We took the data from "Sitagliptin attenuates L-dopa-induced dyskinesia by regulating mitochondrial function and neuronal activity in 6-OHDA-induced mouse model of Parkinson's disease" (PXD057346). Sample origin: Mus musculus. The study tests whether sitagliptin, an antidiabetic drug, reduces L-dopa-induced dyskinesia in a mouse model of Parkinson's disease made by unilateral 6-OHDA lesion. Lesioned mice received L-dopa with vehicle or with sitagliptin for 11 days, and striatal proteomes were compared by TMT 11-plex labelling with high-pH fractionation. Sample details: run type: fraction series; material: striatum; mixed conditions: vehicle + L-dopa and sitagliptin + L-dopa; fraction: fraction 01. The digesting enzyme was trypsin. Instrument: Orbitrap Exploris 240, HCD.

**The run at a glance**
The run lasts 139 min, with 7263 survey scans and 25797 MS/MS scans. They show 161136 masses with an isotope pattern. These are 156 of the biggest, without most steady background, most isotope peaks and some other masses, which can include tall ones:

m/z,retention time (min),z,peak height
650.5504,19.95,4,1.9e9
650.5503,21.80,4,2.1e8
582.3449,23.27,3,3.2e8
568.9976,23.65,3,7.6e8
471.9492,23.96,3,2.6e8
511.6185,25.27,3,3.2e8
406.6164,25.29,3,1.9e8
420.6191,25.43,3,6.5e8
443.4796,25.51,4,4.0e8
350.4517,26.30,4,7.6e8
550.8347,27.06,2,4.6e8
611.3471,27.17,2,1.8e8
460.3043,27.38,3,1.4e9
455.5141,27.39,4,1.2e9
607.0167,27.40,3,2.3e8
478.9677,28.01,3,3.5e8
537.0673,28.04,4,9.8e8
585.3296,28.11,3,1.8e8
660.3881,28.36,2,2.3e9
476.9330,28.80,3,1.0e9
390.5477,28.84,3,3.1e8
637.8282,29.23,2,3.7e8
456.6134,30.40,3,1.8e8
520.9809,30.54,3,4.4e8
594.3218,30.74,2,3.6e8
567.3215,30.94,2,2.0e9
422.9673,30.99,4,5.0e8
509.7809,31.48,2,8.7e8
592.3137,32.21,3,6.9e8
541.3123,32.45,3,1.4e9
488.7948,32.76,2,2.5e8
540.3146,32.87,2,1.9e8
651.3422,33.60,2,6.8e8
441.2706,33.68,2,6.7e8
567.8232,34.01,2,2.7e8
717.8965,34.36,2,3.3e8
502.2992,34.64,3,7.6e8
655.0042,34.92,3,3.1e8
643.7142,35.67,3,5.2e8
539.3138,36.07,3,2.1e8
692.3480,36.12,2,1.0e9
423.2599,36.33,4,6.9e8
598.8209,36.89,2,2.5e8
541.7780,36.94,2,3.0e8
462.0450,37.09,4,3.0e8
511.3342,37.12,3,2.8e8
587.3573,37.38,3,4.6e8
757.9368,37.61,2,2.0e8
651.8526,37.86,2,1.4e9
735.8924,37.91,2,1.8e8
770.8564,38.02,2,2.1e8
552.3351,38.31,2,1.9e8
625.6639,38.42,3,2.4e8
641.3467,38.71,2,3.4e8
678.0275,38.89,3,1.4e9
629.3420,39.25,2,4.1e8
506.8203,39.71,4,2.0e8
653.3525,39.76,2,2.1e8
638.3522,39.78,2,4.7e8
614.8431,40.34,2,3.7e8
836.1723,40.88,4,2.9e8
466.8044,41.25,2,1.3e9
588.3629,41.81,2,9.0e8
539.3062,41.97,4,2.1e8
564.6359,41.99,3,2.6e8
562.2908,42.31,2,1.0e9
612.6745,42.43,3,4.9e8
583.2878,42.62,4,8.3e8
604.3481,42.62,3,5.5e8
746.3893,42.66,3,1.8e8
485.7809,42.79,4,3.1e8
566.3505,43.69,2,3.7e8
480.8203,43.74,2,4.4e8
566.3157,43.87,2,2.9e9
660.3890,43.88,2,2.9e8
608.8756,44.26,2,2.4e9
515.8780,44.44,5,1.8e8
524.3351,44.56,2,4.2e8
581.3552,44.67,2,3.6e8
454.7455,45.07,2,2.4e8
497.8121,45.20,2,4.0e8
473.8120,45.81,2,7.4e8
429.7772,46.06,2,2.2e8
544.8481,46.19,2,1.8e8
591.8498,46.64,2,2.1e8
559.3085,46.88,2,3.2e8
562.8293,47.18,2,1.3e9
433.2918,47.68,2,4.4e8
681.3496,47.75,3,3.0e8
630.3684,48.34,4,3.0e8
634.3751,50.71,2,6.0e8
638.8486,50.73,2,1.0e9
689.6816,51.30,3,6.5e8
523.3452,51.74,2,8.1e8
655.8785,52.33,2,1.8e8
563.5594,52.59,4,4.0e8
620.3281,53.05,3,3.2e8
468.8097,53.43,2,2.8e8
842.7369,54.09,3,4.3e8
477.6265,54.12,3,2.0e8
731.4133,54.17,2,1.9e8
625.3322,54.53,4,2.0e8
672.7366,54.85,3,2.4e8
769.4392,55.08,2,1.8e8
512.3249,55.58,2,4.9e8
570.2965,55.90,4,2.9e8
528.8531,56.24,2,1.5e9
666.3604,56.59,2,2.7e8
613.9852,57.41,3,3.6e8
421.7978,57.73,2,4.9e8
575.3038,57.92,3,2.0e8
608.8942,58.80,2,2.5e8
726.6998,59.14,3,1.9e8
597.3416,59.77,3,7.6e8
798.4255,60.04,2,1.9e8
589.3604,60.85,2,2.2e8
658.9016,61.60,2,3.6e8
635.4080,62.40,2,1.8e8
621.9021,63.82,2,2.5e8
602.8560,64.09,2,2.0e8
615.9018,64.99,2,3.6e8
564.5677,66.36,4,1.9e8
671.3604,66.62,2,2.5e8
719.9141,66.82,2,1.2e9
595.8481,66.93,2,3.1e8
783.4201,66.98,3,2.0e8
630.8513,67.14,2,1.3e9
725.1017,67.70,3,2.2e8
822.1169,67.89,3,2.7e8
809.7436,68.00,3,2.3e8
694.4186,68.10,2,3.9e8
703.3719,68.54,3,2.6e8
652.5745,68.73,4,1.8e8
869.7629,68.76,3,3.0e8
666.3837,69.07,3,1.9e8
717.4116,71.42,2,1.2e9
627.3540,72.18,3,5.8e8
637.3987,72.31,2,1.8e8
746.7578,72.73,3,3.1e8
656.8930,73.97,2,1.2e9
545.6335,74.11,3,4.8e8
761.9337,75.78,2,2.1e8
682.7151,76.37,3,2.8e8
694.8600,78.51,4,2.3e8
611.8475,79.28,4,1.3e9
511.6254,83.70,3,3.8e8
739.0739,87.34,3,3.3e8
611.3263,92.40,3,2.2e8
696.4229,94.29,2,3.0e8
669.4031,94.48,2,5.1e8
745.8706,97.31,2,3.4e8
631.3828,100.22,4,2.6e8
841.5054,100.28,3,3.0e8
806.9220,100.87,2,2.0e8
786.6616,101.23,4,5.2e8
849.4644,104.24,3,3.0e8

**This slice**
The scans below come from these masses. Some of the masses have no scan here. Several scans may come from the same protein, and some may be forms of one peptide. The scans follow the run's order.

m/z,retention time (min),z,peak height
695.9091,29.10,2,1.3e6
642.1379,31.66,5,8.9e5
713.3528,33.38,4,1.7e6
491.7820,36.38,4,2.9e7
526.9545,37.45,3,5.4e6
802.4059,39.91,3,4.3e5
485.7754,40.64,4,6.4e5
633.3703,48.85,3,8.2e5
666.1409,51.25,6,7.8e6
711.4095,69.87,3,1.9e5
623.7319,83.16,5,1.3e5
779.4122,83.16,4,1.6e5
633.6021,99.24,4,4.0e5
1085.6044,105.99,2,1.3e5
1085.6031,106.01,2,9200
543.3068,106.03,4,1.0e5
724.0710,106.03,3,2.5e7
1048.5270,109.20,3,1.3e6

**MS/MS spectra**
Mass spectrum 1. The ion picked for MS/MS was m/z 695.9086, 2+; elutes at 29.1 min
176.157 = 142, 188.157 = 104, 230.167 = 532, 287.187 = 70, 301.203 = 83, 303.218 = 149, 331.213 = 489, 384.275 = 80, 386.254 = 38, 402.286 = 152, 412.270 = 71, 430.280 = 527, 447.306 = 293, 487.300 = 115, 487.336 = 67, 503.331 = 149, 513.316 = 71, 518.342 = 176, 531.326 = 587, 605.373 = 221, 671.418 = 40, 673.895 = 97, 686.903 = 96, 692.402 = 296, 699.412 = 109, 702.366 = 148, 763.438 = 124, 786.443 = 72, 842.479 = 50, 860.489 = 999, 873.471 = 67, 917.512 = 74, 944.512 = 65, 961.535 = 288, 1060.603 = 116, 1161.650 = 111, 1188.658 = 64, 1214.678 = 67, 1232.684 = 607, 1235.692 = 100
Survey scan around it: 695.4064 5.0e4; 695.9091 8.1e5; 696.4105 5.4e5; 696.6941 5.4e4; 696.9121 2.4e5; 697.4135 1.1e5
Annotated peaks: -
Matches: unidentified

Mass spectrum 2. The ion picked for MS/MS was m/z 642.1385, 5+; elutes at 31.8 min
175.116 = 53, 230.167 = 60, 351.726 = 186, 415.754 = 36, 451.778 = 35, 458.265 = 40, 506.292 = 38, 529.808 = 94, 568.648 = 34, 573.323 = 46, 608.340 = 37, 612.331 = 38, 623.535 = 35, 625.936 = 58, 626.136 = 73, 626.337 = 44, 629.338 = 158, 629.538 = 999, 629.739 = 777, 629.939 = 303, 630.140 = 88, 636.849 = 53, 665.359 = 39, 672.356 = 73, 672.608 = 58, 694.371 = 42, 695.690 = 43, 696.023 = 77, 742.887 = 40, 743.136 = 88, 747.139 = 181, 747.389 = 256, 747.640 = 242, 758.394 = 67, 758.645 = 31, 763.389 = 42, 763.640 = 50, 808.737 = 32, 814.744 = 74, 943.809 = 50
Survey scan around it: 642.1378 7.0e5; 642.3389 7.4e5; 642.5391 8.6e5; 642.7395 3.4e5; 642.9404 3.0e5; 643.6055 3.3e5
Annotated peaks: 175.116 [y1 +R], 458.265 [y4 +PVS], 451.778 [y6^2 +SK[TMT6plex]], 608.340 [y9^2 +PSE], 636.849 [y10^2 +G], 758.394 [y12^2 +EN], 351.726 [b2^2 +[TMT6plex]-K[TMT6plex]D], 415.754 [b3^2 +Q], 529.808 [b5^2 +LD], 573.323 [b6^2 +S], 629.338 [prec-64^5], 230.167 [cleaved tag]
Matches:
* [TMT6plex]-K[TMT6plex]DQLDSVSGRM[Oxidation]ENGPSESK[TMT6plex]PVSR: 0.90
Protein: DmX-like protein 2 (Dmxl2, Q8BPN8)

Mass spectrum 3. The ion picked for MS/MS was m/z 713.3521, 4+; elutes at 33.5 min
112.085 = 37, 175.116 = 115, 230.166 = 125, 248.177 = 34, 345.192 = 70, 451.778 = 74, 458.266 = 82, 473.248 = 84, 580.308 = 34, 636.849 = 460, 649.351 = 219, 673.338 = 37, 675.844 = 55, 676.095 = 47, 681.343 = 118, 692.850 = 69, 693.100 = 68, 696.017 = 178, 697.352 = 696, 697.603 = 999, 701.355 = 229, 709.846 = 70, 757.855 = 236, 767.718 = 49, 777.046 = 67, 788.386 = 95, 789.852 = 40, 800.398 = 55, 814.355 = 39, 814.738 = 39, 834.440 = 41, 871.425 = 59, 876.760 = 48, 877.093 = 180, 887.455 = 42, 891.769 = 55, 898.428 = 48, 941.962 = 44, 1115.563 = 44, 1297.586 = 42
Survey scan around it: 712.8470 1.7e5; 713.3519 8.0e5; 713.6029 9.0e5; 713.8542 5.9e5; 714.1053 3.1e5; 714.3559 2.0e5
Relative to scan 2, the neutral mass is about 356.28 Da lighter. Recurring here: scan 2's y1, y4, y6^2 and y10^2.
Annotated peaks: 175.116 [y1 +R], 458.266 [y4 +PVS], 451.778 [y6^2 +SK[TMT6plex]], 636.849 [y10^2], 345.192 [b1 +[TMT6plex]-D], 473.248 [b2 +Q], 701.355 [b4 +LD], 788.386 [b5 +S], 887.455 [b6 +V], 789.852 [b12^2], 697.352 [prec-64^4], 112.085 [R-17 immonium], 230.166 [cleaved tag], 697.603 [prec-64^4 isotope]
Matches:
* [TMT6plex]-DQLDSVSGRM[Oxidation]EN[Deamidated]GPSESK[TMT6plex]PVSR: 0.90
Protein: DmX-like protein 2 (Dmxl2, Q8BPN8)

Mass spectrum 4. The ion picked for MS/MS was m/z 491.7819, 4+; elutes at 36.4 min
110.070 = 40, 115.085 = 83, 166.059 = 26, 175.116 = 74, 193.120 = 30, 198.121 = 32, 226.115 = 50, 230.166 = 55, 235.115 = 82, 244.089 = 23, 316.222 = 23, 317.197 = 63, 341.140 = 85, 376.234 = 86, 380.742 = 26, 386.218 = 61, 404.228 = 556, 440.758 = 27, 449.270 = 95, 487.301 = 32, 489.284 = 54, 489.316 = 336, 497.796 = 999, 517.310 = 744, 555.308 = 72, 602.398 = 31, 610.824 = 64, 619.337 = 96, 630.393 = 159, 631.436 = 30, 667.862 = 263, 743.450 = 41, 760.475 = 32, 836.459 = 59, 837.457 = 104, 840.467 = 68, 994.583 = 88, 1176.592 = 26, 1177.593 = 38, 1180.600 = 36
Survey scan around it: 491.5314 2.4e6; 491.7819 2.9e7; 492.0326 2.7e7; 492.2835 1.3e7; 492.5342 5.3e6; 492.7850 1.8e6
Annotated peaks: 175.116 [y1 +R], 631.436 [y3 +VK[TMT6plex]], 316.222 [y3^2], 760.475 [y4 +E], 380.742 [y4^2], 449.270 [y5^2 +H], 994.583 [y6 +P], 497.796 [y6^2], 555.308 [y7^2 +D], 619.337 [y8^2 +Q], 667.862 [y9^2 +P], 317.197 [b1 +[TMT6plex]-S], 404.228 [b2 +S], 517.310 [b3 +I], 630.393 [b4 +I], 743.450 [y4-17], 440.758 [y5-17^2], 489.284 [y6-17^2], 610.824 [y8-17^2], 386.218 [b2-18], 376.234 [a2], 489.316 [a3], 602.398 [a4], 198.121 [int. PQ-28], 226.115 [int. PQ], 235.115 [int. PH], 244.089 [int. QD], 341.140 [int. PQD], 110.070 [H immonium], 230.166 [cleaved tag]
Matches:
* [TMT6plex]-SSIIPQDPHEVK[TMT6plex]R: 0.99
Protein: DmX-like protein 2 (Dmxl2, Q8BPN8)

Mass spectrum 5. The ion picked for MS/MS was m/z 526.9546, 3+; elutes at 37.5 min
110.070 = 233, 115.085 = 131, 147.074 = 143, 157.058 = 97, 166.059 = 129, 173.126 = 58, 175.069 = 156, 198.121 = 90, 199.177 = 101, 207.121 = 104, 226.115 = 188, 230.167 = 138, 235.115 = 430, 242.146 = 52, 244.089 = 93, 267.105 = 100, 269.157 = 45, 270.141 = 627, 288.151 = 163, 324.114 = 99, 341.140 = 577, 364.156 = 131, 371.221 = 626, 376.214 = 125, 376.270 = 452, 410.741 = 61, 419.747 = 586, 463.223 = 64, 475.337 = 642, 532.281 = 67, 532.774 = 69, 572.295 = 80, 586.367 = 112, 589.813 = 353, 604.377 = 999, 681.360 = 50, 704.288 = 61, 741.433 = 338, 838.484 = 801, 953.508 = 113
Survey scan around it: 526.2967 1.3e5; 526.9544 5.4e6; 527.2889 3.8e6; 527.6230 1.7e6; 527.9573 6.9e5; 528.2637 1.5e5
Annotated peaks: 376.270 [y1 +K[TMT6plex]], 475.337 [y2 +V], 604.377 [y3 +E], 741.433 [y4 +H], 371.221 [y4^2], 838.484 [y5 +P], 419.747 [y5^2], 953.508 [y6 +D], 589.813 [y8^2 +PQ], 175.069 [b2 +SS], 288.151 [b3 +I], 586.367 [y3-18], 410.741 [y5-18^2], 532.281 [y7-18^2], 532.774 [y7-17^2], 157.058 [b2-18], 270.141 [b3-18], 147.074 [a2], 198.121 [int. PQ-28], 207.121 [int. PH-28], 226.115 [int. PQ], 235.115 [int. PH], 244.089 [int. QD], 267.105 [int. HE], 341.140 [int. PQD], 364.156 [int. PHE], 463.223 [int. PHEV], 704.288 [int. PQDPHE], 110.070 [H immonium], 230.167 [cleaved tag]
Matches:
* SSIIPQDPHEVK[TMT6plex]: 0.99
Protein: DmX-like protein 2 (Dmxl2, Q8BPN8)

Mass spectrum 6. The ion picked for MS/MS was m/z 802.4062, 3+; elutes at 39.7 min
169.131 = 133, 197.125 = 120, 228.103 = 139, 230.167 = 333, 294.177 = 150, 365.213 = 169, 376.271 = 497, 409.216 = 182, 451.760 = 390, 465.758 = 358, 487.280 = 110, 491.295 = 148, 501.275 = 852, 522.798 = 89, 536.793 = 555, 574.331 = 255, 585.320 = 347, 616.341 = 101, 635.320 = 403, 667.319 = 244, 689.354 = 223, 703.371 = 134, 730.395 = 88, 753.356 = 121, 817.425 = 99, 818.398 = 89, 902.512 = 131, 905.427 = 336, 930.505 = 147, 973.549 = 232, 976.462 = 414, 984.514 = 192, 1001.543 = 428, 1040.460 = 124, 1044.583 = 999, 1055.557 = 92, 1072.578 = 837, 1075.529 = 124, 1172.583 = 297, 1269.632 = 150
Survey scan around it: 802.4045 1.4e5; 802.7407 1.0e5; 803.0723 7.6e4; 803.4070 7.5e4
Annotated peaks: 376.271 [y1 +K[TMT6plex]], 491.295 [y2 +D], 753.356 [y4 +DM[Oxidation]], 1040.460 [y7 +ASE], 667.319 [y10^2 +PPV], 730.395 [b4], 817.425 [b5 +S], 409.216 [b5^2], 930.505 [b6 +I], 465.758 [b6^2], 1001.543 [b7 +A], 501.275 [b7^2], 1072.578 [b8 +A], 536.793 [b8^2], 585.320 [b9^2 +P], 574.331 [y3-64], 689.354 [y4-64], 818.398 [y5-64], 905.427 [y6-64], 976.462 [y7-64], 1075.529 [y8-64], 1172.583 [y9-64], 1269.632 [y10-64], 635.320 [y10-64^2], 984.514 [b7-17], 1055.557 [b8-17], 902.512 [a6], 973.549 [a7], 1044.583 [a8], 169.131 [int. PV-28], 197.125 [int. PV], 294.177 [int. PPV], 365.213 [int. APPV], 230.167 [cleaved tag]
Matches:
* [TMT6plex]-RQSESIAAPPVASEDM[Oxidation]DK[TMT6plex]: 0.99
Protein: DmX-like protein 2 (Dmxl2, Q8BPN8)

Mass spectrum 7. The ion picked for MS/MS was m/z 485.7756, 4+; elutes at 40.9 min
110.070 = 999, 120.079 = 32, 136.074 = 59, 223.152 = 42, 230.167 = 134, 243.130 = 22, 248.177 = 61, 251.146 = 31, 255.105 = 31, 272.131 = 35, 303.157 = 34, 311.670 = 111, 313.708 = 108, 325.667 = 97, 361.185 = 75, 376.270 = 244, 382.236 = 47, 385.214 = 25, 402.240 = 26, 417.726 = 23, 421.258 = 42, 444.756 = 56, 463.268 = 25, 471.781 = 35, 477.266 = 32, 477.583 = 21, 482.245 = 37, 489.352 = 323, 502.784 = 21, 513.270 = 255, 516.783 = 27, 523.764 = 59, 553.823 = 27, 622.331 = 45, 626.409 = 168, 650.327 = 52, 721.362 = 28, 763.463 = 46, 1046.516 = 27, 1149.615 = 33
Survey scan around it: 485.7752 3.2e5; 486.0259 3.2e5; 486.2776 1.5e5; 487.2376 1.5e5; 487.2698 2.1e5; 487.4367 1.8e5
Annotated peaks: 376.270 [y1 +K[TMT6plex]], 489.352 [y2 +L], 626.409 [y3 +H], 313.708 [y3^2], 763.463 [y4 +H], 382.236 [y4^2], 553.823 [y7^2 +ETI], 272.131 [b2 +DR], 385.214 [b3 +I], 513.270 [b4 +Q], 650.327 [b5 +H], 325.667 [b5^2], 721.362 [b6 +A], 361.185 [b6^2], 417.726 [b7^2 +L], 482.245 [b8^2 +E], 255.105 [b2-17], 1046.516 [b9-18], 523.764 [b9-18^2], 622.331 [a5], 223.152 [int. IH-28], 243.130 [int. LE], 251.146 [int. IH], 110.070 [H immonium], 230.167 [cleaved tag]
Matches:
* DRIQHALETIHHLK[TMT6plex]: 0.99
Protein: DmX-like protein 2 (Dmxl2, Q8BPN8)

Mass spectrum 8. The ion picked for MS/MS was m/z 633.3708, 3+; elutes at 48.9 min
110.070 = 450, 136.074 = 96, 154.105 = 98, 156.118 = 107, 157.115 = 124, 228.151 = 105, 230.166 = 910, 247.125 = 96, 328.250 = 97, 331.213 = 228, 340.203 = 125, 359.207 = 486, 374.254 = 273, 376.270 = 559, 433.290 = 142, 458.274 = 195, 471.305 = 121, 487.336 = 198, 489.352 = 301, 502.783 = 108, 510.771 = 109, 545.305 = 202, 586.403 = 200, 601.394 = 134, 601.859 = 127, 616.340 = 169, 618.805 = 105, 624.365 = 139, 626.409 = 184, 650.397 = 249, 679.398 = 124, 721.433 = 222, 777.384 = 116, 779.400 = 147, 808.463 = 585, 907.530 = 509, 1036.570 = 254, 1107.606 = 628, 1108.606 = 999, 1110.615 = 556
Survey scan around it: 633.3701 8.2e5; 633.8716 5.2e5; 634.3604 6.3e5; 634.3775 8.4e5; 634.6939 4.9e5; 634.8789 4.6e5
Relative to scan 7, the neutral mass is about 41.98 Da lighter. The peaks in common include that scan's y1, y2 and y3. Shifted by that mass, divided by the ion's charge: that scan's b6^2 to 340.203 (b4^2 here).
Annotated peaks: 376.270 [y1 +K[TMT6plex]], 489.352 [y2 +L], 626.409 [y3 +H], 471.305 [b2 +[TMT6plex]-IQ], 679.398 [b4 +HA], 340.203 [b4^2], 545.305 [y7-17^2], 502.783 [b7-18^2], 110.070 [H immonium], 230.166 [cleaved tag]
Matches:
* [TMT6plex]-IQHALETIHHLK[TMT6plex]: 0.90
Protein: DmX-like protein 2 (Dmxl2, Q8BPN8)

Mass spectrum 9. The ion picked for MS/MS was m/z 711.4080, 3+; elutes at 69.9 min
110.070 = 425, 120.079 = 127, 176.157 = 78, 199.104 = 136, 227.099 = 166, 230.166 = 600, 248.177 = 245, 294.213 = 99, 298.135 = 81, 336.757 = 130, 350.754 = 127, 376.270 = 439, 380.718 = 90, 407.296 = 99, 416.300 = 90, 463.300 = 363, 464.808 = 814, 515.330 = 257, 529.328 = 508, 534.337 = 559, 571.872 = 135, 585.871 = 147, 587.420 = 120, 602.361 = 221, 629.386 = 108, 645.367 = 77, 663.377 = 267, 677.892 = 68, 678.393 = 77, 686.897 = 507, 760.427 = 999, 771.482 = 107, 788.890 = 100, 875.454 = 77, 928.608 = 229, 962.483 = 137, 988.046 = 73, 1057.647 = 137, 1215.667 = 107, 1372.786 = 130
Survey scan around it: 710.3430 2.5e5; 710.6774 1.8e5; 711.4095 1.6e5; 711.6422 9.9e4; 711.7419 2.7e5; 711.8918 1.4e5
Annotated peaks: 376.270 [y1 +K[TMT6plex]], 463.300 [y2 +S], 534.337 [y3 +A], 663.377 [y4 +E], 760.427 [y5 +P], 380.718 [y5^2], 875.454 [y6 +D], 962.483 [y7 +S], 587.420 [b1 +[TMT6plex]-K[TMT6plex]], 294.213 [b1^2], 350.754 [b2^2 +L], 407.296 [b3^2 +L], 928.608 [b4 +D], 464.808 [b4^2], 1057.647 [b5 +E], 529.328 [b5^2], 585.871 [b6^2 +L], 629.386 [b7^2 +S], 1372.786 [b8 +D], 686.897 [b8^2], 645.367 [y4-18], 677.892 [b8-18^2], 199.104 [int. PE-28], 227.099 [int. PE], 298.135 [int. PEA], 230.166 [cleaved tag], 678.393 [b8-18^2 isotope]
Matches:
* [TMT6plex]-K[TMT6plex]LLDELSDPEASK[TMT6plex]: 0.99
Protein: DmX-like protein 2 (Dmxl2, Q8BPN8)

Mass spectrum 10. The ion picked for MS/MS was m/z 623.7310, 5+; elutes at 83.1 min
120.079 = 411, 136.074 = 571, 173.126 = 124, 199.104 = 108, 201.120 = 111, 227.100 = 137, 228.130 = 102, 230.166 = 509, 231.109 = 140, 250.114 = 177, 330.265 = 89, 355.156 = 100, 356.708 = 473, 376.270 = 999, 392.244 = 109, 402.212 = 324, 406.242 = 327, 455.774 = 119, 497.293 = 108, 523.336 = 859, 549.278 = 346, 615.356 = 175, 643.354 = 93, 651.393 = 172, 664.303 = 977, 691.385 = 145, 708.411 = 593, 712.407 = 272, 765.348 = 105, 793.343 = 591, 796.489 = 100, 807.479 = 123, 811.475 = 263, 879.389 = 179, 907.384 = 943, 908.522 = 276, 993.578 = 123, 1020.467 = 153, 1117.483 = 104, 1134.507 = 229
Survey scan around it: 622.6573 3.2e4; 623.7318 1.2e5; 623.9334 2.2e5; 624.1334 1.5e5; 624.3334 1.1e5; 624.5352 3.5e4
Annotated peaks: 376.270 [y1 +K[TMT6plex]], 523.336 [y2 +F], 651.393 [y3 +Q], 708.411 [y4 +G], 807.479 [y5 +V], 908.522 [y6 +T], 796.489 [y10^2], 402.212 [b2 +[TMT6plex]-GD], 549.278 [b3 +F], 664.303 [b4 +D], 793.343 [b5 +E], 907.384 [b6 +N], 1020.467 [b7 +L], 1134.507 [b8 +N], 691.385 [y4-17], 1117.483 [b8-17], 765.348 [a5], 879.389 [a6], 173.126 [int. VT-28], 199.104 [int. PE-28], 201.120 [int. VT], 227.100 [int. PE], 228.130 [int. NL], 355.156 [int. PEQ], 615.356 [int. EQK[TMT6plex]], 712.407 [int. PEQK[TMT6plex]], 811.475 [int. PEQK[TMT6plex]V], 120.079 [F immonium], 136.074 [Y immonium], 230.166 [cleaved tag]
Matches:
* [TMT6plex]-GDFDENLNYPEQK[TMT6plex]VVTVGQFK[TMT6plex]: 0.99
Protein: Vacuolar protein sorting-associated protein 29 (Vps29, Q9QZ88)

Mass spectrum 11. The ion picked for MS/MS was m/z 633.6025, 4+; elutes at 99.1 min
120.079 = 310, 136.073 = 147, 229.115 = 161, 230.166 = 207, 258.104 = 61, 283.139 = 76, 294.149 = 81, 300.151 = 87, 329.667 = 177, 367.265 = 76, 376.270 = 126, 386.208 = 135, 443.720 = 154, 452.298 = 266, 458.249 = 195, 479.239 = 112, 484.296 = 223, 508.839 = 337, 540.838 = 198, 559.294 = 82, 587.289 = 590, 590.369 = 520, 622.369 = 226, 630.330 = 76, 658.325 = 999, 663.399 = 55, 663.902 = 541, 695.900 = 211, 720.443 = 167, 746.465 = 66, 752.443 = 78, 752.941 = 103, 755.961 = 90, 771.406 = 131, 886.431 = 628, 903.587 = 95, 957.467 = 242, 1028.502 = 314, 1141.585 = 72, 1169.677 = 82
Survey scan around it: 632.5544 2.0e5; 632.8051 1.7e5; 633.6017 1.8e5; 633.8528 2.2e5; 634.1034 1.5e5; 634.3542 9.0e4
Annotated peaks: 376.270 [y1 +K[TMT6plex]], 367.265 [y2^2 +K[TMT6plex]], 484.296 [y4^2 +SM[Oxidation]], 540.838 [y5^2 +L], 622.369 [y6^2 +Y], 695.900 [y7^2 +F], 752.443 [y8^2 +L], 458.249 [b2 +[TMT6plex]-NN], 587.289 [b3 +E], 658.325 [b4 +A], 771.406 [b5 +L], 886.431 [b6 +D], 957.467 [b7 +A], 1028.502 [b8 +A], 1141.585 [b9 +L], 903.587 [y4-64], 452.298 [y4-64^2], 508.839 [y5-64^2], 590.369 [y6-64^2], 663.902 [y7-64^2], 720.443 [y8-64^2], 559.294 [a3], 630.330 [a4], 229.115 [int. LD], 258.104 [int. DAA], 300.151 [int. ALD], 120.079 [F immonium], 136.073 [Y immonium], 230.166 [cleaved tag], 752.941 [y8^2 isotope]
Matches:
* [TMT6plex]-NNEALDAALFYLSM[Oxidation]K[TMT6plex]K[TMT6plex]: 0.99
Protein: DmX-like protein 2 (Dmxl2, Q8BPN8)

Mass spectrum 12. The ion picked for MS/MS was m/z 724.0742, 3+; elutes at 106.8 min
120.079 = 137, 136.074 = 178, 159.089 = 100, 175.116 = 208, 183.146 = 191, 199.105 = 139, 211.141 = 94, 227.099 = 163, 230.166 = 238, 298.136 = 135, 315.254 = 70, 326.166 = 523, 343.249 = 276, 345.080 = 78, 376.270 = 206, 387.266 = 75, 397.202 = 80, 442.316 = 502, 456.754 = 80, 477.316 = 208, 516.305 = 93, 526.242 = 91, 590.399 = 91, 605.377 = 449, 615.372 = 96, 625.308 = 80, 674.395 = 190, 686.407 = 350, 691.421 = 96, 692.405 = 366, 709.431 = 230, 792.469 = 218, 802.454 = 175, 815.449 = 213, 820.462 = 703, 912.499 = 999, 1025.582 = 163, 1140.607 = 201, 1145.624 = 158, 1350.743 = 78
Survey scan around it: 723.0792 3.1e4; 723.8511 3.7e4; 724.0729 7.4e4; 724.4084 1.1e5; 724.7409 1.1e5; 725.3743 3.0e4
Annotated peaks: 175.116 [y1 +R], 387.266 [y3 +VI], 516.305 [y4 +E], 615.372 [y5 +V], 686.407 [y6 +A], 815.449 [y7 +E], 912.499 [y8 +P], 456.754 [y8^2], 1025.582 [y9 +L], 1140.607 [y10 +D], 1350.743 [y12 +PL], 343.249 [b1 +[TMT6plex]-L], 442.316 [b2 +V], 605.377 [b3 +Y], 692.405 [b4 +S], 820.462 [b5 +Q], 1145.624 [b8 +PLD], 674.395 [b4-18], 802.454 [b5-18], 315.254 [a1], 792.469 [a5], 183.146 [int. PL-28], 199.105 [int. PE-28], 211.141 [int. PL], 227.099 [int. PE], 298.136 [int. PEA], 326.166 [int. PLD], 397.202 [int. PEAV], 526.242 [int. PEAVE], 625.308 [int. PEAVEV], 136.074 [Y immonium], 230.166 [cleaved tag]
Matches:
* [TMT6plex]-LVYSQPLDLPEAVEVIR: 0.99
Protein: DmX-like protein 2 (Dmxl2, Q8BPN8)

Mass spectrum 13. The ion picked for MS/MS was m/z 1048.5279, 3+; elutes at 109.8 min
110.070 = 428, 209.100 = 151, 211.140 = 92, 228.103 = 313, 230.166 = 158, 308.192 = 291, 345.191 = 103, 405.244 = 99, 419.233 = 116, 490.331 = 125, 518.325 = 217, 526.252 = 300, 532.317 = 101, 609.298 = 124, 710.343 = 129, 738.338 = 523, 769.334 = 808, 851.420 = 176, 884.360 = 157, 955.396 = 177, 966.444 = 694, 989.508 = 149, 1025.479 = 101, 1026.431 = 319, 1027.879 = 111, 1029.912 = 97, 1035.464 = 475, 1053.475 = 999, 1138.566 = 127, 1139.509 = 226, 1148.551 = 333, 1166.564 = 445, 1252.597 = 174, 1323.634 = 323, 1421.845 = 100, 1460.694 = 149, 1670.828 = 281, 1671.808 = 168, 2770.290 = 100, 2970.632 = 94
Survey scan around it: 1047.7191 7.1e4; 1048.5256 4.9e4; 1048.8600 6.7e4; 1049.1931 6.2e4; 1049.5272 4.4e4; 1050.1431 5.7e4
Annotated peaks: 526.252 [y4], 769.334 [y6 +QD], 884.360 [y7 +D], 955.396 [y8 +A], 1026.431 [y9 +A], 1139.509 [y10 +L], 1252.597 [y11 +L], 1323.634 [y12 +A], 1460.694 [y13 +H], 1670.828 [y15 +PL], 989.508 [y18^2 +PPL], 345.191 [b1 +[TMT6plex]-D], 609.298 [b3 +YT], 738.338 [b4 +E], 851.420 [b5 +I], 966.444 [b6 +D], 1053.475 [b7 +S], 1166.564 [b8 +I], 1138.566 [y21-17^2], 1035.464 [b7-18], 1148.551 [b8-18], 710.343 [a4], 1025.479 [a7], 209.100 [int. HA], 211.140 [int. IP], 308.192 [int. IPP], 405.244 [int. PPLP], 419.233 [int. PLHA], 518.325 [int. PPLPL], 532.317 [int. PLHAL], 110.070 [H immonium], 230.166 [cleaved tag]
Matches:
* [TMT6plex]-DYTEIDSIPPLPLHALLAADQDTSYR: 0.99
Protein: DmX-like protein 2 (Dmxl2, Q8BPN8)

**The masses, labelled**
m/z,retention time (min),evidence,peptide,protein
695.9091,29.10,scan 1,not assigned,-
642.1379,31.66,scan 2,[TMT6plex]-K[TMT6plex]DQLDSVSGRM[Oxidation]ENGPSESK[TMT6plex]PVSR,Dmxl2
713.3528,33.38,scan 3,[TMT6plex]-DQLDSVSGRM[Oxidation]EN[Deamidated]GPSESK[TMT6plex]PVSR,Dmxl2
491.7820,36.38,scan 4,[TMT6plex]-SSIIPQDPHEVK[TMT6plex]R,Dmxl2
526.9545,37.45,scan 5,SSIIPQDPHEVK[TMT6plex],Dmxl2
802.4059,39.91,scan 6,[TMT6plex]-RQSESIAAPPVASEDM[Oxidation]DK[TMT6plex],Dmxl2
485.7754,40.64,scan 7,DRIQHALETIHHLK[TMT6plex],Dmxl2
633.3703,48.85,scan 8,[TMT6plex]-IQHALETIHHLK[TMT6plex],Dmxl2
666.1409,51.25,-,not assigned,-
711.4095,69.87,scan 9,[TMT6plex]-K[TMT6plex]LLDELSDPEASK[TMT6plex],Dmxl2
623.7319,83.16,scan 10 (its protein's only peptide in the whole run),[TMT6plex]-GDFDENLNYPEQK[TMT6plex]VVTVGQFK[TMT6plex],Vps29 (rests on one peptide)
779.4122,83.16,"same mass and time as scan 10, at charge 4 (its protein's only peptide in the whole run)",[TMT6plex]-GDFDENLNYPEQK[TMT6plex]VVTVGQFK[TMT6plex],Vps29 (rests on one peptide)
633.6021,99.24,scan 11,[TMT6plex]-NNEALDAALFYLSM[Oxidation]K[TMT6plex]K[TMT6plex],Dmxl2
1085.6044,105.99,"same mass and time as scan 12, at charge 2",[TMT6plex]-LVYSQPLDLPEAVEVIR,Dmxl2
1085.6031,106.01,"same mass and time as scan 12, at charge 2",[TMT6plex]-LVYSQPLDLPEAVEVIR,Dmxl2
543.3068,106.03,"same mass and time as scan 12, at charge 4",[TMT6plex]-LVYSQPLDLPEAVEVIR,Dmxl2
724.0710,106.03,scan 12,[TMT6plex]-LVYSQPLDLPEAVEVIR,Dmxl2
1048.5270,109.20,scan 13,[TMT6plex]-DYTEIDSIPPLPLHALLAADQDTSYR,Dmxl2

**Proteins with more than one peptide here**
- Scans 2, 3, 4, 5, 6, 7, 8, 9, 11, 12 and 13: 11 peptides of DmX-like protein 2 (Dmxl2, Q8BPN8). These scans cover residues 205-217, 303-316, 800-812, 977-993, 1418-1443, 1659-1674, 1920-1942 and 2392-2409 of its 3032 residues.